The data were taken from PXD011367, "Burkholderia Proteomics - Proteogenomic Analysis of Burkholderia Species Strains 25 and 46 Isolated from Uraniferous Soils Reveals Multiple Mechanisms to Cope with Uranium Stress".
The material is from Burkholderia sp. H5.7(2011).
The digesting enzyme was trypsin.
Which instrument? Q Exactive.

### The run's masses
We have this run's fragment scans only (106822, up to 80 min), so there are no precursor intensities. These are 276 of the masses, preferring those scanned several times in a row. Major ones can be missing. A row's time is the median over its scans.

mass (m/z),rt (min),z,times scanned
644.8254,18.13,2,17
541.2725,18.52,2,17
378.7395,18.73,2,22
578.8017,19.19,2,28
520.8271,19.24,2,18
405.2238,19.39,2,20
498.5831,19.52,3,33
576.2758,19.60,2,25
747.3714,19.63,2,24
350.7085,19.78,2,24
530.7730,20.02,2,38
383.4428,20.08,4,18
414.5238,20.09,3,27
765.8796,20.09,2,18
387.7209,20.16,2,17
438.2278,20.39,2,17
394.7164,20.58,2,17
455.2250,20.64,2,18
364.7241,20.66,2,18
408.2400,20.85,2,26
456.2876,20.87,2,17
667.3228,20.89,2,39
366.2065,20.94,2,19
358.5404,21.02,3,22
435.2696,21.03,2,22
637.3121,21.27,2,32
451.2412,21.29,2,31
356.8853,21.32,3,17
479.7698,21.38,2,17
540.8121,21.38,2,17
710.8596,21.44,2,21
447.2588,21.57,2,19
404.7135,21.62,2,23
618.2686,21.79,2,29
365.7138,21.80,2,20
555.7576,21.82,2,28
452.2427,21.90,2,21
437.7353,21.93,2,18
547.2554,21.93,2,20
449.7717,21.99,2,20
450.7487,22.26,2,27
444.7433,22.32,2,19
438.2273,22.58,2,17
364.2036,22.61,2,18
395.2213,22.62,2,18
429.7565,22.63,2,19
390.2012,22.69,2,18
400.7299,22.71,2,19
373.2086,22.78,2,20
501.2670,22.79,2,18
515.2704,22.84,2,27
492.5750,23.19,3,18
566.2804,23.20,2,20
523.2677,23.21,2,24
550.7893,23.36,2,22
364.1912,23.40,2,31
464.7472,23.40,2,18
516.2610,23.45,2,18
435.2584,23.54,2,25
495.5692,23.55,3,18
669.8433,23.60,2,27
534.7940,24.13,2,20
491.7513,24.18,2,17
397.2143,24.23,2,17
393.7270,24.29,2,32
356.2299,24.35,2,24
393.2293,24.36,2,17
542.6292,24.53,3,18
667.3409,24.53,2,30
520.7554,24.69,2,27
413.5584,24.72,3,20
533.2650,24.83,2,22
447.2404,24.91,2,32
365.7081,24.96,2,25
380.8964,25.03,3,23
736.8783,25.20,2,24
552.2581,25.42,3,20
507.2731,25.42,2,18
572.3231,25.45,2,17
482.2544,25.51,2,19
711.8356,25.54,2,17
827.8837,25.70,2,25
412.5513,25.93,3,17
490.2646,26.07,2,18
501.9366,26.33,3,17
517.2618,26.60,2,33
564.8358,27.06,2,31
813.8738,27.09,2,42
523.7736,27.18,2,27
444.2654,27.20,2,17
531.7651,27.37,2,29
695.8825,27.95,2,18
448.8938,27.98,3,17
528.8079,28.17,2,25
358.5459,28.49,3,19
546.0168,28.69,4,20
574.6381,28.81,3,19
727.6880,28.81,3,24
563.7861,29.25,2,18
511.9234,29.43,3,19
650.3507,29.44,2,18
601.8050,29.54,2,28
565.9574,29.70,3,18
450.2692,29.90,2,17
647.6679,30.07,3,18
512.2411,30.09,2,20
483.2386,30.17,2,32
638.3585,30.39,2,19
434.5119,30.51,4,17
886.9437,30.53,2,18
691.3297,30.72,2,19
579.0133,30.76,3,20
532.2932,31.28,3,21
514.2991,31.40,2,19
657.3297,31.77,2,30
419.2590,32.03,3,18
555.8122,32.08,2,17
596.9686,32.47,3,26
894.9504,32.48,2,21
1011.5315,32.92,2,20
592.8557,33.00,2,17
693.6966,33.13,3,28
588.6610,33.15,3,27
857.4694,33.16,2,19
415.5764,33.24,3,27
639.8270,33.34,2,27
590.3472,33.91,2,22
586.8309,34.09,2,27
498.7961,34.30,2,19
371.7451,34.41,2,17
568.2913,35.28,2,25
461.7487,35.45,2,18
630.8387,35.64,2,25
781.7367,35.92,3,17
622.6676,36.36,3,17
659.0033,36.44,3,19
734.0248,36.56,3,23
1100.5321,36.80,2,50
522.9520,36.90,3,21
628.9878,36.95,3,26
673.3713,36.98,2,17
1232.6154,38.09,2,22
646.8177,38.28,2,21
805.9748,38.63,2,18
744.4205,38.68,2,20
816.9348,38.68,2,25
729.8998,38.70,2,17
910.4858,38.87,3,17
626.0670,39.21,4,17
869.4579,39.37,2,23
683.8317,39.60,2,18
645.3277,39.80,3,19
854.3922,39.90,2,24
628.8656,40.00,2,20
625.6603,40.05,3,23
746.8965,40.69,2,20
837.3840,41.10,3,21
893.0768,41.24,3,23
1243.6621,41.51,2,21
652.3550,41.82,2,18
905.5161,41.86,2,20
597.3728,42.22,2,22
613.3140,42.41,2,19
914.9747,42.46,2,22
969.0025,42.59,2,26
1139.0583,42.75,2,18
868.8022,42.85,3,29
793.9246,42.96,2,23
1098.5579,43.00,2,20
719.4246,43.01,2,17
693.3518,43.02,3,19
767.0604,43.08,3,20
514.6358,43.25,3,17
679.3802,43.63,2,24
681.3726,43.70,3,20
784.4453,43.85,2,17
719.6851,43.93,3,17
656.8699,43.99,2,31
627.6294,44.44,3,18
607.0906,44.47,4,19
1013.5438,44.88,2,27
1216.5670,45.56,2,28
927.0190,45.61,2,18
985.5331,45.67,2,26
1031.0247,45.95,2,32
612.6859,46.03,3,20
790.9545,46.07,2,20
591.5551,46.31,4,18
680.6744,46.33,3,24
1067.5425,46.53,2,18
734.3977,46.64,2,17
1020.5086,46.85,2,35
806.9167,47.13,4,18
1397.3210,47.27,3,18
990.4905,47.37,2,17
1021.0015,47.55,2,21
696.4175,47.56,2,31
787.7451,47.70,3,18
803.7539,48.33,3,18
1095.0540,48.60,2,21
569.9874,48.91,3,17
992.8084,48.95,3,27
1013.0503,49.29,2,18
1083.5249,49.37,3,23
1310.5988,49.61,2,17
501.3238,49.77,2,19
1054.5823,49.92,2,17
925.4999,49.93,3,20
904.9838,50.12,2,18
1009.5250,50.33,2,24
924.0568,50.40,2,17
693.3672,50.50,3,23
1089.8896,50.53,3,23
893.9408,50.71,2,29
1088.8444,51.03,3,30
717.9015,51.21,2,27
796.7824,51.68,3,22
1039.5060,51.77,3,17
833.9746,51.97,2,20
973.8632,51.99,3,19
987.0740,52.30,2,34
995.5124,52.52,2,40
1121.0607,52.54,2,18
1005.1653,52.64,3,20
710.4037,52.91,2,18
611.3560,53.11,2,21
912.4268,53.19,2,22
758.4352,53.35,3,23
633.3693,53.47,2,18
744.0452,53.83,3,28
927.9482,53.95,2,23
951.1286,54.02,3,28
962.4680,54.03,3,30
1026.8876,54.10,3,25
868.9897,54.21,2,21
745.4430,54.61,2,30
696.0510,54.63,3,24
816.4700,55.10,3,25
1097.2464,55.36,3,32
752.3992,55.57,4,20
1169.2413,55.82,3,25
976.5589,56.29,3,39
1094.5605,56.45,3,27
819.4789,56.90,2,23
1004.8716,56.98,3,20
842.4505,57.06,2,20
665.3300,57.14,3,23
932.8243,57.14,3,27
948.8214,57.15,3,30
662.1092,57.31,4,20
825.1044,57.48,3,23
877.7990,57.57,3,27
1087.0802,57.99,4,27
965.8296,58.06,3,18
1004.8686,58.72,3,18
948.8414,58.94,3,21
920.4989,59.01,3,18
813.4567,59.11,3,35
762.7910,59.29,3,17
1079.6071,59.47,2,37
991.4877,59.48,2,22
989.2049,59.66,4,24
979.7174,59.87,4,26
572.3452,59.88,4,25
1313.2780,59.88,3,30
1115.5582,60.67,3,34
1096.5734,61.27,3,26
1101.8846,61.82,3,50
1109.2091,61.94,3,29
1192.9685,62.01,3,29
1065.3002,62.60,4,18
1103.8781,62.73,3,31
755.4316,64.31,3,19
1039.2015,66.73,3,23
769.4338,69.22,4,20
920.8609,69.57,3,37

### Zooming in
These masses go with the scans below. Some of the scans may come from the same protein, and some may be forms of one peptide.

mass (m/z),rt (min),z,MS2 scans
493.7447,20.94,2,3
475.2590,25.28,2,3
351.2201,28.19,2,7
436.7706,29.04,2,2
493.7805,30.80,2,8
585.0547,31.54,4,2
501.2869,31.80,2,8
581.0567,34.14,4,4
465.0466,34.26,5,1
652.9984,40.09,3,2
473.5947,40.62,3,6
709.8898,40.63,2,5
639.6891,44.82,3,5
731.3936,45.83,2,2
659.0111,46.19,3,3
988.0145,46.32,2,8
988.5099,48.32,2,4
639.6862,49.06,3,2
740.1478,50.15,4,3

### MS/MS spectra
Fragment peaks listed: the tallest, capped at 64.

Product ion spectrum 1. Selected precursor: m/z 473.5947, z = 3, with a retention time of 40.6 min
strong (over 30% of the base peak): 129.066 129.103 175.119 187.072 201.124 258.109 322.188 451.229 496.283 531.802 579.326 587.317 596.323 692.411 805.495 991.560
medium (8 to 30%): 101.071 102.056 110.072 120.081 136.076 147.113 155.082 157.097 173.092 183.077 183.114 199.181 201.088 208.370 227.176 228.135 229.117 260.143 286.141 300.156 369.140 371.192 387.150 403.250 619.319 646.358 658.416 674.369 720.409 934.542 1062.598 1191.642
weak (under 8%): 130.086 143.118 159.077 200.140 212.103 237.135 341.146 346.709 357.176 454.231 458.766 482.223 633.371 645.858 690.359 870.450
Proposed peptide: AGVEAGEILKEFR 0.99
From: Large ribosomal subunit protein uL3 (rplC, A0A081V0Y6, Burkholderia cepacia)
Interpreted peaks:
175.119  y1
322.188  y2
451.229  y3
579.326  y4
692.411  y5
346.709  y5(2+)
805.495  y6
403.250  y6(2+)
934.542  y7
991.560  y8
496.283  y8(2+)
1062.598  y9
531.802  y9(2+)
1191.642  y10
596.323  y10(2+)
645.858  y11(2+)
674.369  y12(2+)
129.066  b2
228.135  b3
357.176  b4
458.766  y7-H2O(2+)
587.317  y10-H2O(2+)
101.071  a2
200.140  a3
129.103  GV-CO internal
157.097  GV internal
159.077  GE-CO internal
173.092  EA-CO internal
183.077  EA-H2O internal
187.072  GE internal
199.181  IL-CO internal
201.088  EA internal
201.124  VE-CO internal
227.176  IL internal
229.117  VE internal
258.109  EAG internal
286.141  GVE internal
300.156  VEA internal
371.192  AGEI internal
387.150  EAGE internal
102.056  imm(E)
120.081  imm(F)
646.358  y11(2+) iso1

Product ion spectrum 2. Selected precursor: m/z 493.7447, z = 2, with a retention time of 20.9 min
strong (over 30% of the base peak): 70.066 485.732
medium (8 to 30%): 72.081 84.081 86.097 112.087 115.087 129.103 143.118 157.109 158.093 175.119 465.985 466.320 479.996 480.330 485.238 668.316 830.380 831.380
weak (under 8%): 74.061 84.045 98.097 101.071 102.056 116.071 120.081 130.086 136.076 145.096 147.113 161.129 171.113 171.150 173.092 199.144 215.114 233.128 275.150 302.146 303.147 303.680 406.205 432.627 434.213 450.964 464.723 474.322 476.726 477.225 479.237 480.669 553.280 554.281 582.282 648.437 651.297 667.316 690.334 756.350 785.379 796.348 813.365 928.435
Proposed peptide: RYNFSSGR 0.99
From: Large ribosomal subunit protein uL3 (rplC, A0A081V0Y6, Burkholderia cepacia)
Interpreted peaks:
175.119  y1
406.205  y4
667.316  y6
830.380  y7
434.213  b3
668.316  b5
157.109  y1-H2O
158.093  y1-NH3
215.114  y2-NH3
302.146  y3-NH3
303.147  b2-NH3
112.087  imm(R-NH3)
120.081  imm(F)
136.076  imm(Y)

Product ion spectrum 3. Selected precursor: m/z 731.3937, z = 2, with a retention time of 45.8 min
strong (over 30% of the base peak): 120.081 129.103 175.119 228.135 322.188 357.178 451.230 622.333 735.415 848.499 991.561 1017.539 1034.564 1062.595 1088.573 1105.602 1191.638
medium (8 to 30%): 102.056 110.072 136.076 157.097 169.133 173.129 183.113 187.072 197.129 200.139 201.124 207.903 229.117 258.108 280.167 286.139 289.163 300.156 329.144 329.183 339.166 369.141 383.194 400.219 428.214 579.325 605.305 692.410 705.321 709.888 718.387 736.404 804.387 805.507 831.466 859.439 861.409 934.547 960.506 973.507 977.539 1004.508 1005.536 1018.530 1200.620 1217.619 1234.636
Relative to scan 1, the neutral mass is about 43.01 Da heavier. Recurring here: scan 1's b3, b4, y1, y2 and y3. Moved by the same mass: that scan's y4 to 622.333, y5 to 735.415, y6 to 848.499, y7 to 977.539, y8 to 1034.564.
Proposed peptide: AGVEAGEILK(+43.01)EFR 0.90
From: Large ribosomal subunit protein uL3 (rplC, A0A081V0Y6, Burkholderia cepacia)
Interpreted peaks:
175.119  y1
322.188  y2
451.230  y3
622.333  y4
735.415  y5
848.499  y6
977.539  y7
1034.564  y8
1105.602  y9
1234.636  y10
228.135  b3
357.178  b4
428.214  b5
605.305  y4-NH3
718.387  y5-NH3
831.466  y6-NH3
1017.539  y8-NH3
1088.573  y9-NH3
1217.619  y10-NH3
339.166  b4-H2O
200.139  a3
329.183  a4
400.219  a5
129.103  GV-CO internal
157.097  GV internal
187.072  GE internal
201.124  VE-CO internal
229.117  VE internal
258.108  EAG internal
286.139  GVE internal
300.156  VEA internal
102.056  imm(E)
120.081  imm(F)

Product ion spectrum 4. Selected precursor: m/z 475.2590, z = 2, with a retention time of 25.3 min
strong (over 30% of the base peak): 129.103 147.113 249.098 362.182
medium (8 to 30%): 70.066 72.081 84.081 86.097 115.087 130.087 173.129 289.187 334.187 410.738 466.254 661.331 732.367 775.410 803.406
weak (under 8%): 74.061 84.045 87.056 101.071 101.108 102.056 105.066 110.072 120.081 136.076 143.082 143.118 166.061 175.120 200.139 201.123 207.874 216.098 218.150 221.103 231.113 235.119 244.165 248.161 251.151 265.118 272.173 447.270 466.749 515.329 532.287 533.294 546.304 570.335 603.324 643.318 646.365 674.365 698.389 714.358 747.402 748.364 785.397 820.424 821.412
Proposed peptide: EFRIDAAK 0.99
From: Large ribosomal subunit protein uL3 (rplC, A0A081V0Y6, Burkholderia cepacia)
Interpreted peaks:
147.113  y1
218.150  y2
289.187  y3
410.738  y7(2+)
546.304  b4
661.331  b5
732.367  b6
803.406  b7
129.103  y1-H2O
130.087  y1-NH3
200.139  y2-H2O
201.123  y2-NH3
643.318  b5-H2O
714.358  b6-H2O
785.397  b7-H2O
102.056  a1
775.410  a7
466.254  precursor-H2O(2+)
466.749  precursor-NH3(2+)
532.287  FRID internal
84.045  imm(E-H2O)
84.081  imm(K-NH3)
86.097  imm(L/I)
101.108  imm(K)
120.081  imm(F)

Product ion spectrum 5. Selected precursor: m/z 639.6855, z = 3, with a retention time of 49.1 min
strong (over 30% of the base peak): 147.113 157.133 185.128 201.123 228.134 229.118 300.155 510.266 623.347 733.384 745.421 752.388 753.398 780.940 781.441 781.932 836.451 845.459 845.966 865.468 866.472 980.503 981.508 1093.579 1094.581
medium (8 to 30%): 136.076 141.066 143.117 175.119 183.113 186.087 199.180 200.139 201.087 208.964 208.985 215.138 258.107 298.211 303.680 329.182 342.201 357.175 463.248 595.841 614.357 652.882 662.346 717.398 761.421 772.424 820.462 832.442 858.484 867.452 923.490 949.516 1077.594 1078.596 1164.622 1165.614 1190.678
Against scan 1, the neutral mass is about 498.27 Da heavier. The peaks in common include that scan's b3 and b4. Moved by the same mass, divided by the ion's charge: that scan's y2 to 820.462 (y7 here), y3 to 949.516 (y8 here), y4 to 1077.594 (y9 here), y5 to 1190.678 (y10 here), y5(2+) to 595.841 (y10(2+) here).
Proposed peptide: AGVEAGEILKEFRIDAAK 0.99
From: Large ribosomal subunit protein uL3 (rplC, A0A081V0Y6, Burkholderia cepacia)
Interpreted peaks:
147.113  y1
820.462  y7
949.516  y8
1077.594  y9
1190.678  y10
595.841  y10(2+)
745.421  y13(2+)
780.940  y14(2+)
845.459  y15(2+)
923.490  y17(2+)
228.134  b3
357.175  b4
201.123  y2-NH3
772.424  y14-NH3(2+)
836.451  y15-H2O(2+)
200.139  a3
329.182  a4
258.107  EAG internal
300.155  VEA internal
781.441  y14(2+) iso1
845.966  y15(2+) iso1
1078.596  y9 iso1

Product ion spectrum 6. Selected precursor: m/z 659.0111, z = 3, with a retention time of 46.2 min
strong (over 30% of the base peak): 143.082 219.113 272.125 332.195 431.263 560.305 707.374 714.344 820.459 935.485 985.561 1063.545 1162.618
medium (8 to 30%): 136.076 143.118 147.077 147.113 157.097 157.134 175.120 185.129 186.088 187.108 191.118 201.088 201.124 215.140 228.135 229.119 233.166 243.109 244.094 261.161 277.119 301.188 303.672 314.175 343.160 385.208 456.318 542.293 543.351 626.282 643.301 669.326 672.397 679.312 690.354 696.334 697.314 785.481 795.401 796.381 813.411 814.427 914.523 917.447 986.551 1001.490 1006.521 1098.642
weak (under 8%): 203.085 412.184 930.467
Proposed peptide: AAELSNGAVVGADLFEVGQK 0.99
From: Large ribosomal subunit protein uL3 (rplC, A0A081V0Y6, Burkholderia cepacia)
Interpreted peaks:
147.113  y1
332.195  y3
431.263  y4
560.305  y5
707.374  y6
820.459  y7
935.485  y8
1006.521  y9
1063.545  y10
1162.618  y11
143.082  b2
272.125  b3
385.208  b4
643.301  b7
714.344  b8
813.411  b9
542.293  y5-H2O
690.354  y6-NH3
626.282  b7-NH3
696.334  b8-H2O
697.314  b8-NH3
795.401  b9-H2O
796.381  b9-NH3
157.097  VG internal
186.088  GQ internal
201.088  AE internal
201.124  LS internal
228.135  GAV internal
229.119  DL internal
233.166  LF-CO internal
243.109  NGA internal
244.094  GAD internal
261.161  LF internal
277.119  FE internal
343.160  VGAD internal

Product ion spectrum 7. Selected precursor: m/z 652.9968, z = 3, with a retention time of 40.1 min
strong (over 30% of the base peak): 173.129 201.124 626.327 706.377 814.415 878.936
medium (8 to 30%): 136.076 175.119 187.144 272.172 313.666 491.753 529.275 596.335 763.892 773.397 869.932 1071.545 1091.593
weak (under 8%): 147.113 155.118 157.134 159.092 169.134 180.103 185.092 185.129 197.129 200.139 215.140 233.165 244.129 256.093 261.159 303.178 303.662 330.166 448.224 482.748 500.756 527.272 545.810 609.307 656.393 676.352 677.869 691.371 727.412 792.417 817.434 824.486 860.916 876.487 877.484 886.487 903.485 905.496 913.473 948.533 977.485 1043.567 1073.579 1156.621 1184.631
Proposed peptide: TVETDGYTAVQVAFGSRR 0.90
From: Large ribosomal subunit protein uL3 (rplC, A0A081V0Y6, Burkholderia cepacia)
Interpreted peaks:
175.119  y1
545.810  y10(2+)
596.335  y11(2+)
677.869  y12(2+)
706.377  y13(2+)
763.892  y14(2+)
814.415  y15(2+)
878.936  y16(2+)
201.124  b2
330.166  b3
676.352  y6-NH3
903.485  y8-NH3
1073.579  y10-NH3
869.932  y16-H2O(2+)
173.129  a2
136.076  imm(Y)
Likely also present: QLRDTLGESALFPPEQR, 3+, precursor 653.01. Ions: y2 303.178, y4 529.275, y5 626.327, b6 727.412, y6 773.397, b8 913.473, b10 1071.545, b11 1184.631

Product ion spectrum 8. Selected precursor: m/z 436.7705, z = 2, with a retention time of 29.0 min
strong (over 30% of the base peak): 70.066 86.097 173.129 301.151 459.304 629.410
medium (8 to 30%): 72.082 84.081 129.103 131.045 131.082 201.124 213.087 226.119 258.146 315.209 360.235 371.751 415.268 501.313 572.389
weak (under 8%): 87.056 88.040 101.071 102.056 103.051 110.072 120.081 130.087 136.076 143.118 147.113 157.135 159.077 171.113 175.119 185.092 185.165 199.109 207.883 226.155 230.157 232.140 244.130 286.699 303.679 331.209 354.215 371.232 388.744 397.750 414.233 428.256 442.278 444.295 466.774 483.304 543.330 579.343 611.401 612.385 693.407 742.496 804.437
Proposed peptide: (+43.01)-SLGLVGRK 0.90
From: Large ribosomal subunit protein uL3 (rplC, A0A081V0Y6, Burkholderia cepacia)
Interpreted peaks:
147.113  y1
360.235  y3
459.304  y4
230.157  y4(2+)
572.389  y5
286.699  y5(2+)
629.410  y6
315.209  y6(2+)
742.496  y7
371.751  y7(2+)
131.045  b1
244.130  b2
301.151  b3
414.233  b4
129.103  y1-H2O
130.087  y1-NH3
442.278  y4-NH3
612.385  y6-NH3
226.119  b2-H2O
103.051  a1
428.256  precursor-NH3(2+)
143.118  LG-CO internal
171.113  LG internal
72.082  imm(V)
84.081  imm(K-NH3)
86.097  imm(L/I)

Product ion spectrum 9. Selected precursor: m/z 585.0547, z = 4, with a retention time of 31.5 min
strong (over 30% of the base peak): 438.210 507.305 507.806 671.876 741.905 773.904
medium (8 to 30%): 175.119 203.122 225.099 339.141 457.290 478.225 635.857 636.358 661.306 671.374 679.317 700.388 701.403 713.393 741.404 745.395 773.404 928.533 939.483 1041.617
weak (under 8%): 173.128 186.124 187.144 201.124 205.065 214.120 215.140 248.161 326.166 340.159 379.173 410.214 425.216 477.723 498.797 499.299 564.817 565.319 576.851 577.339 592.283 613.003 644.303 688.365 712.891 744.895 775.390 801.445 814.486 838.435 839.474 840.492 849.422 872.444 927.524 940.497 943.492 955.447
Proposed peptide: unidentified

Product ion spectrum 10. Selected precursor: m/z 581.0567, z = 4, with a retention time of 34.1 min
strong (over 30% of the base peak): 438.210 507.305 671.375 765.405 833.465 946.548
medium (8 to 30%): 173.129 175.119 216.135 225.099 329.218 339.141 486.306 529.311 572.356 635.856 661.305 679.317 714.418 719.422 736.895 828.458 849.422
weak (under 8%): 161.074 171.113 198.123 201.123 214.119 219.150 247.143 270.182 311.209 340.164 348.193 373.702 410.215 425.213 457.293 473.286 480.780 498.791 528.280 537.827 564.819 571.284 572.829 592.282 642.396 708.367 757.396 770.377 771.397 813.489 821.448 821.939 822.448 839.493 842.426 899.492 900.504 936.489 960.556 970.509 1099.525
Proposed peptide: unassigned

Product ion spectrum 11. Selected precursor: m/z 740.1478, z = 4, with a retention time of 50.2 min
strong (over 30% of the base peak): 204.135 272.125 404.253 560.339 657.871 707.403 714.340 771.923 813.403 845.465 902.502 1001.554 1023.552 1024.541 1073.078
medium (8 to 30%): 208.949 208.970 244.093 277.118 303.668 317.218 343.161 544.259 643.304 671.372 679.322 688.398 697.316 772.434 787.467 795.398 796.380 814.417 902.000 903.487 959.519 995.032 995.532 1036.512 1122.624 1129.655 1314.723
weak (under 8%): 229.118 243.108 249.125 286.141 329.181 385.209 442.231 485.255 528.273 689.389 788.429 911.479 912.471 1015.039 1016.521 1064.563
Against scan 6, this peptide measures about 982.55 Da heavier. The peaks in common include that scan's b3, b4, b7, b8 and b9. Shifted by that mass: scan 6's y1 to 1129.655 (y11 here), y3 to 1314.723 (y13 here).
Proposed peptide: AAELSNGAVVGADLFEVGQKVDVQGVSIGK 0.99
From: Large ribosomal subunit protein uL3 (rplC, A0A081V0Y6, Burkholderia cepacia)
Interpreted peaks:
204.135  y2
317.218  y3
404.253  y4
560.339  y6
688.398  y7
787.467  y8
902.502  y9
1001.554  y10
1129.655  y11
1314.723  y13
657.871  y13(2+)
707.403  y14(2+)
771.923  y15(2+)
845.465  y16(2+)
902.000  y17(2+)
959.519  y18(2+)
995.032  y19(2+)
1023.552  y20(2+)
1073.078  y21(2+)
1122.624  y22(2+)
772.434  y23(3+)
272.125  b3
385.209  b4
643.304  b7
714.340  b8
813.403  b9
912.471  b10
671.372  y7-NH3
1015.039  y20-NH3(2+)
1064.563  y21-NH3(2+)
697.316  b8-NH3
795.398  b9-H2O
796.380  b9-NH3
229.118  DL internal
243.108  NGA internal
244.093  GAD internal
249.125  FE-CO internal
277.118  FE internal
286.141  EVG internal
343.161  DVQ internal
442.231  VDVQ internal
995.532  y19(2+) iso1

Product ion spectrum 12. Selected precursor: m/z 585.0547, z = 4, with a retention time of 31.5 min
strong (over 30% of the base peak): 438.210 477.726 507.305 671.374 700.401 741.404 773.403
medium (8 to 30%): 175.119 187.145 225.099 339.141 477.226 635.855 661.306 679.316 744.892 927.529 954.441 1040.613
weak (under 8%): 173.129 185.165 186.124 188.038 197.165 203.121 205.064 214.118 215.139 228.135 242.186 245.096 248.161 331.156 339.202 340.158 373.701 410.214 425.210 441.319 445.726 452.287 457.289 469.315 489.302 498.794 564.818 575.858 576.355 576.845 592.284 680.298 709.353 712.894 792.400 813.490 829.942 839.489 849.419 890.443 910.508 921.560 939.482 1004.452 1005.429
Proposed peptide: unassigned

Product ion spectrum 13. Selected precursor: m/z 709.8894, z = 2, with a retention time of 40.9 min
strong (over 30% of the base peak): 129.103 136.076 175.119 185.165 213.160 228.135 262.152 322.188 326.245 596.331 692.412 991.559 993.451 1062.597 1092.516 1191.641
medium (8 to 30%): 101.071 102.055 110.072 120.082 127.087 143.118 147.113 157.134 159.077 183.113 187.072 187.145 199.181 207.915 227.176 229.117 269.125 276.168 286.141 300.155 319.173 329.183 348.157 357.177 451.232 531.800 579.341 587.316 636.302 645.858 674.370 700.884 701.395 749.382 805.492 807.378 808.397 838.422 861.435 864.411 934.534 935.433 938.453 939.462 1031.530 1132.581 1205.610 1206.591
Same neutral mass as scan 1, at another charge and at about the same time. Shared peaks include scan 1's y7, y8, y9, y9(2+), y10, y10(2+), y11(2+) and y12(2+).
Proposed peptide: AGVEAGEILKEFR 0.99
From: Large ribosomal subunit protein uL3 (rplC, A0A081V0Y6, Burkholderia cepacia)
Interpreted peaks:
175.119  y1
322.188  y2
451.232  y3
692.412  y5
805.492  y6
934.534  y7
991.559  y8
1062.597  y9
531.800  y9(2+)
1191.641  y10
596.331  y10(2+)
645.858  y11(2+)
674.370  y12(2+)
228.135  b3
357.177  b4
587.316  y10-H2O(2+)
101.071  a2
329.183  a4
700.884  precursor-H2O(2+)
286.141  GVE internal
300.155  VEA internal
102.055  imm(E)
120.082  imm(F)

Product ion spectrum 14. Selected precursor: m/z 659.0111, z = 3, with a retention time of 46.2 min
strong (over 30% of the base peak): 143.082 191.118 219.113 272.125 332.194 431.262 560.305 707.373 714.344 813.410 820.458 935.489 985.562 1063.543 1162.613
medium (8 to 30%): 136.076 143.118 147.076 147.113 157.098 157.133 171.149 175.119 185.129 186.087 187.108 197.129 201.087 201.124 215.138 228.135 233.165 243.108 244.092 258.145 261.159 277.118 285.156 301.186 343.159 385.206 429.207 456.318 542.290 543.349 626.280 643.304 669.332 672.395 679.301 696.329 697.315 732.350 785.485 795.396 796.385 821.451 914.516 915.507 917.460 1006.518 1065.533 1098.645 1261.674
Same precursor as scan 6 and at about the same time. Recurring here: that scan's y4, y5, y6, y7, y8, y9, y10 and y11.
Proposed peptide: AAELSNGAVVGADLFEVGQK 0.99
From: Large ribosomal subunit protein uL3 (rplC, A0A081V0Y6, Burkholderia cepacia)
Interpreted peaks:
147.113  y1
332.194  y3
431.262  y4
560.305  y5
707.373  y6
820.458  y7
935.489  y8
1006.518  y9
1063.543  y10
1162.613  y11
1261.674  y12
143.082  b2
272.125  b3
385.206  b4
643.304  b7
714.344  b8
813.410  b9
258.145  y2-NH3
542.290  y5-H2O
626.280  b7-NH3
696.329  b8-H2O
697.315  b8-NH3
795.396  b9-H2O
796.385  b9-NH3
157.098  VG internal
186.087  GQ internal
201.087  AE internal
201.124  LS internal
228.135  GAV internal
233.165  LF-CO internal
243.108  NGA internal
244.092  GAD internal
261.159  LF internal
277.118  FE internal
285.156  VGQ internal
343.159  VGAD internal

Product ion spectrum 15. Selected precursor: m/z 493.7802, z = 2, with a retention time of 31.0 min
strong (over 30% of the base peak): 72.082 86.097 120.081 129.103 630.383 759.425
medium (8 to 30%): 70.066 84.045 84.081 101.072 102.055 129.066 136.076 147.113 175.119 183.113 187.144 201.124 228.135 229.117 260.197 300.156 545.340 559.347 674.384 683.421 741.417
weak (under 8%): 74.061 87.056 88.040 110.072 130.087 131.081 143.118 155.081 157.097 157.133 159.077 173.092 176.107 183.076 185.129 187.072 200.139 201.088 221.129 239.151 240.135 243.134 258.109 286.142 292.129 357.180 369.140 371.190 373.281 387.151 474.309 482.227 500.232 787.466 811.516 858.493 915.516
Against scan 1, the neutral mass is about 432.22 Da lighter. Recurring here: scan 1's b2, b3 and b4. Shifted by that mass: that scan's y4 to 147.113 (y1 here), y5 to 260.197 (y2 here), y6 to 373.281 (y3 here), y8 to 559.347 (y5 here), y9 to 630.383 (y6 here).
Proposed peptide: AGVEAGEILK 0.99
From: Large ribosomal subunit protein uL3 (rplC, A0A081V0Y6, Burkholderia cepacia)
Interpreted peaks:
147.113  y1
260.197  y2
373.281  y3
559.347  y5
630.383  y6
759.425  y7
858.493  y8
915.516  y9
129.066  b2
228.135  b3
357.180  b4
129.103  y1-H2O
130.087  y1-NH3
741.417  y7-H2O
101.072  a2
200.139  a3
157.097  GV internal
159.077  GE-CO internal
173.092  EA-CO internal
183.076  EA-H2O internal
187.072  GE internal
201.088  EA internal
201.124  VE-CO internal
229.117  VE internal
243.134  EI internal
258.109  EAG internal
286.142  GVE internal
300.156  VEA internal
371.190  AGEI internal
387.151  EAGE internal
72.082  imm(V)
84.045  imm(E-H2O)
84.081  imm(K-NH3)
86.097  imm(L/I)
102.055  imm(E)

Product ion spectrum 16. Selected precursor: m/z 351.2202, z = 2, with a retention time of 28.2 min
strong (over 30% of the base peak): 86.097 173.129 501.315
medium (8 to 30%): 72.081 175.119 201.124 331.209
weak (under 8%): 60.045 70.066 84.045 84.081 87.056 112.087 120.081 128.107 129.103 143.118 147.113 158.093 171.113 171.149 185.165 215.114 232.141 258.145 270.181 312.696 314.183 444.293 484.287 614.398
Proposed peptide: SLGLVGR 0.98
From: Large ribosomal subunit protein uL3 (rplC, A0A081V0Y6, Burkholderia cepacia)
Interpreted peaks:
175.119  y1
232.141  y2
331.209  y3
444.293  y4
501.315  y5
614.398  y6
201.124  b2
258.145  b3
158.093  y1-NH3
215.114  y2-NH3
314.183  y3-NH3
484.287  y5-NH3
60.045  a1
173.129  a2
143.118  LG-CO internal
171.113  LG internal
270.181  GLV internal
72.081  imm(V)
86.097  imm(L/I)
112.087  imm(R-NH3)

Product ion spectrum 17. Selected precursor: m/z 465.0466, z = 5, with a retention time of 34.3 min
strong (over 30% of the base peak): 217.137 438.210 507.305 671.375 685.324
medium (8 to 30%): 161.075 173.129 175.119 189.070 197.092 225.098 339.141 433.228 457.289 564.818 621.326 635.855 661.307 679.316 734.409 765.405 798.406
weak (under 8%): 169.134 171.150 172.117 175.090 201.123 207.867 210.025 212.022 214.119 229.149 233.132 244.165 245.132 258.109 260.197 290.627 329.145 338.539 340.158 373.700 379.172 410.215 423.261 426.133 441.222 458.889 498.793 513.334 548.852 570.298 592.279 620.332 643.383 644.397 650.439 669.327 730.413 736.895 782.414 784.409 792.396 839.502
Proposed peptide: unknown

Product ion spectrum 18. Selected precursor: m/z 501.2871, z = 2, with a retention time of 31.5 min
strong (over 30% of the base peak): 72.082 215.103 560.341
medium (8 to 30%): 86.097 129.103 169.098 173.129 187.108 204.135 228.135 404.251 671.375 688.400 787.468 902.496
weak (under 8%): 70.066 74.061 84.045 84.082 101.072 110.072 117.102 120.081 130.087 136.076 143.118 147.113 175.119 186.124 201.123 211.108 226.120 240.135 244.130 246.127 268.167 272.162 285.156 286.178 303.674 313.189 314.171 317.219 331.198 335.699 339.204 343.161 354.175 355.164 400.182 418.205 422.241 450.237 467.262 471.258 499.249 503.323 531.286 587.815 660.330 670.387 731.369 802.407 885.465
Relative to scan 11, the neutral mass is about 1956.00 Da lighter. The peaks in common include scan 11's y2, y3, y4, y6, y7, y8 and y9.
Proposed peptide: VDVQGVSIGK 0.99
From: Large ribosomal subunit protein uL3 (rplC, A0A081V0Y6, Burkholderia cepacia)
Interpreted peaks:
147.113  y1
204.135  y2
317.219  y3
404.251  y4
503.323  y5
560.341  y6
688.400  y7
787.468  y8
902.496  y9
215.103  b2
314.171  b3
499.249  b5
129.103  y1-H2O
130.087  y1-NH3
186.124  y2-H2O
272.162  y6-NH3(2+)
670.387  y7-H2O
671.375  y7-NH3
335.699  y7-H2O(2+)
885.465  y9-NH3
187.108  a2
286.178  a3
471.258  a5
173.129  SI-CO internal
201.123  SI internal
226.120  GVS-H2O internal
228.135  VQ internal
244.130  GVS internal
285.156  VQG internal
343.161  DVQ internal
400.182  DVQG internal
72.082  imm(V)
84.045  imm(Q-NH3)
84.082  imm(K-NH3)
86.097  imm(L/I)
101.072  imm(Q)

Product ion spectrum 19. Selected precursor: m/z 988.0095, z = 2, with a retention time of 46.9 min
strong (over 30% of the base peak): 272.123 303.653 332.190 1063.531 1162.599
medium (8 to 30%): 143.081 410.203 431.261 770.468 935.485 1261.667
Same neutral mass as scan 6, at another charge. Recurring here: scan 6's b2, b3, y3, y4, y8, y10 and y11.
Proposed peptide: AAELSNGAVVGADLFEVGQK 0.90
From: Large ribosomal subunit protein uL3 (rplC, A0A081V0Y6, Burkholderia cepacia)
Interpreted peaks:
332.190  y3
431.261  y4
935.485  y8
1063.531  y10
1162.599  y11
1261.667  y12
143.081  b2
272.123  b3

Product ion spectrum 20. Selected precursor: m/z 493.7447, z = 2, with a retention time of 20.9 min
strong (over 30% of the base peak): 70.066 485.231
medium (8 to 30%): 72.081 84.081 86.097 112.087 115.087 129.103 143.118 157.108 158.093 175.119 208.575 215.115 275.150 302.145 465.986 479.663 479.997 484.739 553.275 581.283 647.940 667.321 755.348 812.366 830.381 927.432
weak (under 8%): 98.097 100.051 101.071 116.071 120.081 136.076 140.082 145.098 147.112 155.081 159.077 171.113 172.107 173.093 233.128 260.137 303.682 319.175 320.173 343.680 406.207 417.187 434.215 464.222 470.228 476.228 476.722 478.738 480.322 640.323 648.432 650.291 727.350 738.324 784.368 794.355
Same precursor as scan 2 and at about the same time. The peaks in common include that scan's b3, y1, y4, y6 and y7.
Proposed peptide: RYNFSSGR 0.99
From: Large ribosomal subunit protein uL3 (rplC, A0A081V0Y6, Burkholderia cepacia)
Interpreted peaks:
175.119  y1
319.175  y3
406.207  y4
553.275  y5
667.321  y6
830.381  y7
320.173  b2
434.215  b3
581.283  b4
755.348  b6
812.366  b7
157.108  y1-H2O
158.093  y1-NH3
215.115  y2-NH3
302.145  y3-NH3
650.291  y6-NH3
417.187  b3-NH3
738.324  b6-NH3
794.355  b7-H2O
727.350  a6
484.739  precursor-H2O(2+)
485.231  precursor-NH3(2+)
112.087  imm(R-NH3)
120.081  imm(F)
136.076  imm(Y)

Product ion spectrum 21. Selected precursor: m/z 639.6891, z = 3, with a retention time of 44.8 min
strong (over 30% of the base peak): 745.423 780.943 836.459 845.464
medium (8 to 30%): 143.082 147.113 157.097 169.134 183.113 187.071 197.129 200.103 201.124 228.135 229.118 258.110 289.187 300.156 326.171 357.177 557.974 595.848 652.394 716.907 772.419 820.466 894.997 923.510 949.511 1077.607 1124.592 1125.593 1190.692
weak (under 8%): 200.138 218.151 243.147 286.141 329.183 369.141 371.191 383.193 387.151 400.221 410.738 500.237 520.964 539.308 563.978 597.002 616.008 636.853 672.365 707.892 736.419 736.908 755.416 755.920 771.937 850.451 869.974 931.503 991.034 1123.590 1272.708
Same precursor as scan 5, but 4 min earlier. Recurring here: that scan's y8, y9, y10, y10(2+), y13(2+), y14(2+), y15(2+) and y17(2+).
Proposed peptide: AGVEAGEILKEFRIDAAK 0.99
From: Large ribosomal subunit protein uL3 (rplC, A0A081V0Y6, Burkholderia cepacia)
Interpreted peaks:
147.113  y1
218.151  y2
289.187  y3
820.466  y7
410.738  y7(2+)
949.511  y8
1077.607  y9
539.308  y9(2+)
1190.692  y10
595.848  y10(2+)
652.394  y11(2+)
716.907  y12(2+)
745.423  y13(2+)
780.943  y14(2+)
845.464  y15(2+)
563.978  y15(3+)
894.997  y16(2+)
597.002  y16(3+)
923.510  y17(2+)
616.008  y17(3+)
228.135  b3
357.177  b4
850.451  b16(2+)
201.124  y2-NH3
931.503  y8-H2O
736.419  y13-H2O(2+)
736.908  y13-NH3(2+)
771.937  y14-H2O(2+)
836.459  y15-H2O(2+)
200.138  a3
329.183  a4
143.082  AA internal
157.097  GV internal
187.071  GE internal
229.118  VE internal
258.110  EAG internal
286.141  GVE internal
300.156  VEA internal
371.191  AGEI internal
387.151  EAGE internal

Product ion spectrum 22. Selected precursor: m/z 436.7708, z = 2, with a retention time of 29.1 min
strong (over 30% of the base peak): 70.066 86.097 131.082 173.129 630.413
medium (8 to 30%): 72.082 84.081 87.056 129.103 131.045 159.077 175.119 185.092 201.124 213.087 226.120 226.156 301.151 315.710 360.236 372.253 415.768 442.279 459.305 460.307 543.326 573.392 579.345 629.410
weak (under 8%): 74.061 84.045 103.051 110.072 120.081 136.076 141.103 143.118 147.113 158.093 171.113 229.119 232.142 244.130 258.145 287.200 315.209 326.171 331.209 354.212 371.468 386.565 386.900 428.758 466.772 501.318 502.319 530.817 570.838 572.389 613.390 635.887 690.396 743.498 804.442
The same precursor as scan 8 and at about the same time. Shared peaks include that scan's b2, b3, y1, y3, y4, y5, y6 and y6(2+).
Proposed peptide: (+43.01)-SLGLVGRK 0.90
From: Large ribosomal subunit protein uL3 (rplC, A0A081V0Y6, Burkholderia cepacia)
Interpreted peaks:
147.113  y1
360.236  y3
459.305  y4
572.389  y5
629.410  y6
315.209  y6(2+)
131.045  b1
244.130  b2
301.151  b3
129.103  y1-H2O
442.279  y4-NH3
226.120  b2-H2O
103.051  a1
72.082  imm(V)
84.081  imm(K-NH3)
86.097  imm(L/I)

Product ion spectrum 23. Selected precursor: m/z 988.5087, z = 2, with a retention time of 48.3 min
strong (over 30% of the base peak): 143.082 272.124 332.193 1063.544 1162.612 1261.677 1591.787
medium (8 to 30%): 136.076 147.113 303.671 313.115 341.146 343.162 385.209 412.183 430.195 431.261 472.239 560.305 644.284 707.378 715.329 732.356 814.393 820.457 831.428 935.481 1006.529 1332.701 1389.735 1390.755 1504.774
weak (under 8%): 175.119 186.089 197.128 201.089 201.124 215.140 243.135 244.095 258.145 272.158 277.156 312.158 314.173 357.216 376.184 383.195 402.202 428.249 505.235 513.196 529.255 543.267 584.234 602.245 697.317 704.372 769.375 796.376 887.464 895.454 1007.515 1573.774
Relative to scan 6, the neutral mass is about 0.99 Da heavier. Recurring here: that scan's y4, y5, y6, y7, y8, y9, y10 and y11. Moved by the same mass: scan 6's b7 to 644.284, b8 to 715.329, b9 to 814.393.
Proposed peptide: AAELSN(+0.98)GAVVGADLFEVGQK 0.99
From: Large ribosomal subunit protein uL3 (rplC, A0A081V0Y6, Burkholderia cepacia)
Interpreted peaks:
147.113  y1
332.193  y3
431.261  y4
560.305  y5
707.378  y6
820.457  y7
935.481  y8
1006.529  y9
1063.544  y10
1162.612  y11
1261.677  y12
1332.701  y13
1389.735  y14
1504.774  y15
1591.787  y16
143.082  b2
272.124  b3
385.209  b4
472.239  b5
644.284  b7
715.329  b8
814.393  b9
258.145  y2-NH3
1573.774  y16-H2O
697.317  b8-H2O
796.376  b9-H2O
895.454  b10-H2O
357.216  a4
186.089  GQ internal
201.089  AE internal
201.124  LS internal
215.140  EL-CO internal
243.135  EL internal
244.095  N(+0.98)GA internal
314.173  AEL internal
343.162  N(+0.98)GAV internal
376.184  DLF internal

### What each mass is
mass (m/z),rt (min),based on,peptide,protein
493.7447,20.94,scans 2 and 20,RYNFSSGR,rplC
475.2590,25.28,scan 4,EFRIDAAK,rplC
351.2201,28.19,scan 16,SLGLVGR,rplC
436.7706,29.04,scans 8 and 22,(+43.01)-SLGLVGRK,rplC
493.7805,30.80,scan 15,AGVEAGEILK,rplC
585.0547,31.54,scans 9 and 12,unassigned,-
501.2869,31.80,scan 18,VDVQGVSIGK,rplC
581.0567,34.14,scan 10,unassigned,-
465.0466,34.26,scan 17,unassigned,-
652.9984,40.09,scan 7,TVETDGYTAVQVAFGSRR,rplC
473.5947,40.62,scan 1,AGVEAGEILKEFR,rplC
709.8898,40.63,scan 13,AGVEAGEILKEFR,rplC
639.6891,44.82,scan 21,AGVEAGEILKEFRIDAAK,rplC
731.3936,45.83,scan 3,AGVEAGEILK(+43.01)EFR,rplC
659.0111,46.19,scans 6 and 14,AAELSNGAVVGADLFEVGQK,rplC
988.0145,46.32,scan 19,AAELSNGAVVGADLFEVGQK,rplC
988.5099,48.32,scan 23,AAELSN(+0.98)GAVVGADLFEVGQK,rplC
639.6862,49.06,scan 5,AGVEAGEILKEFRIDAAK,rplC
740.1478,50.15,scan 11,AAELSNGAVVGADLFEVGQKVDVQGVSIGK,rplC

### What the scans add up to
- Scans 1, 2, 3, 4, 5, 6, 7, 8, 11, 13, 14, 15, 16, 18, 19, 20, 21, 22 and 23: 11 peptides of Large ribosomal subunit protein uL3 (rplC, A0A081V0Y6, Burkholderia cepacia). These scans cover residues 2-9, 40-57, 72-119 and 127-134 of its 216 residues.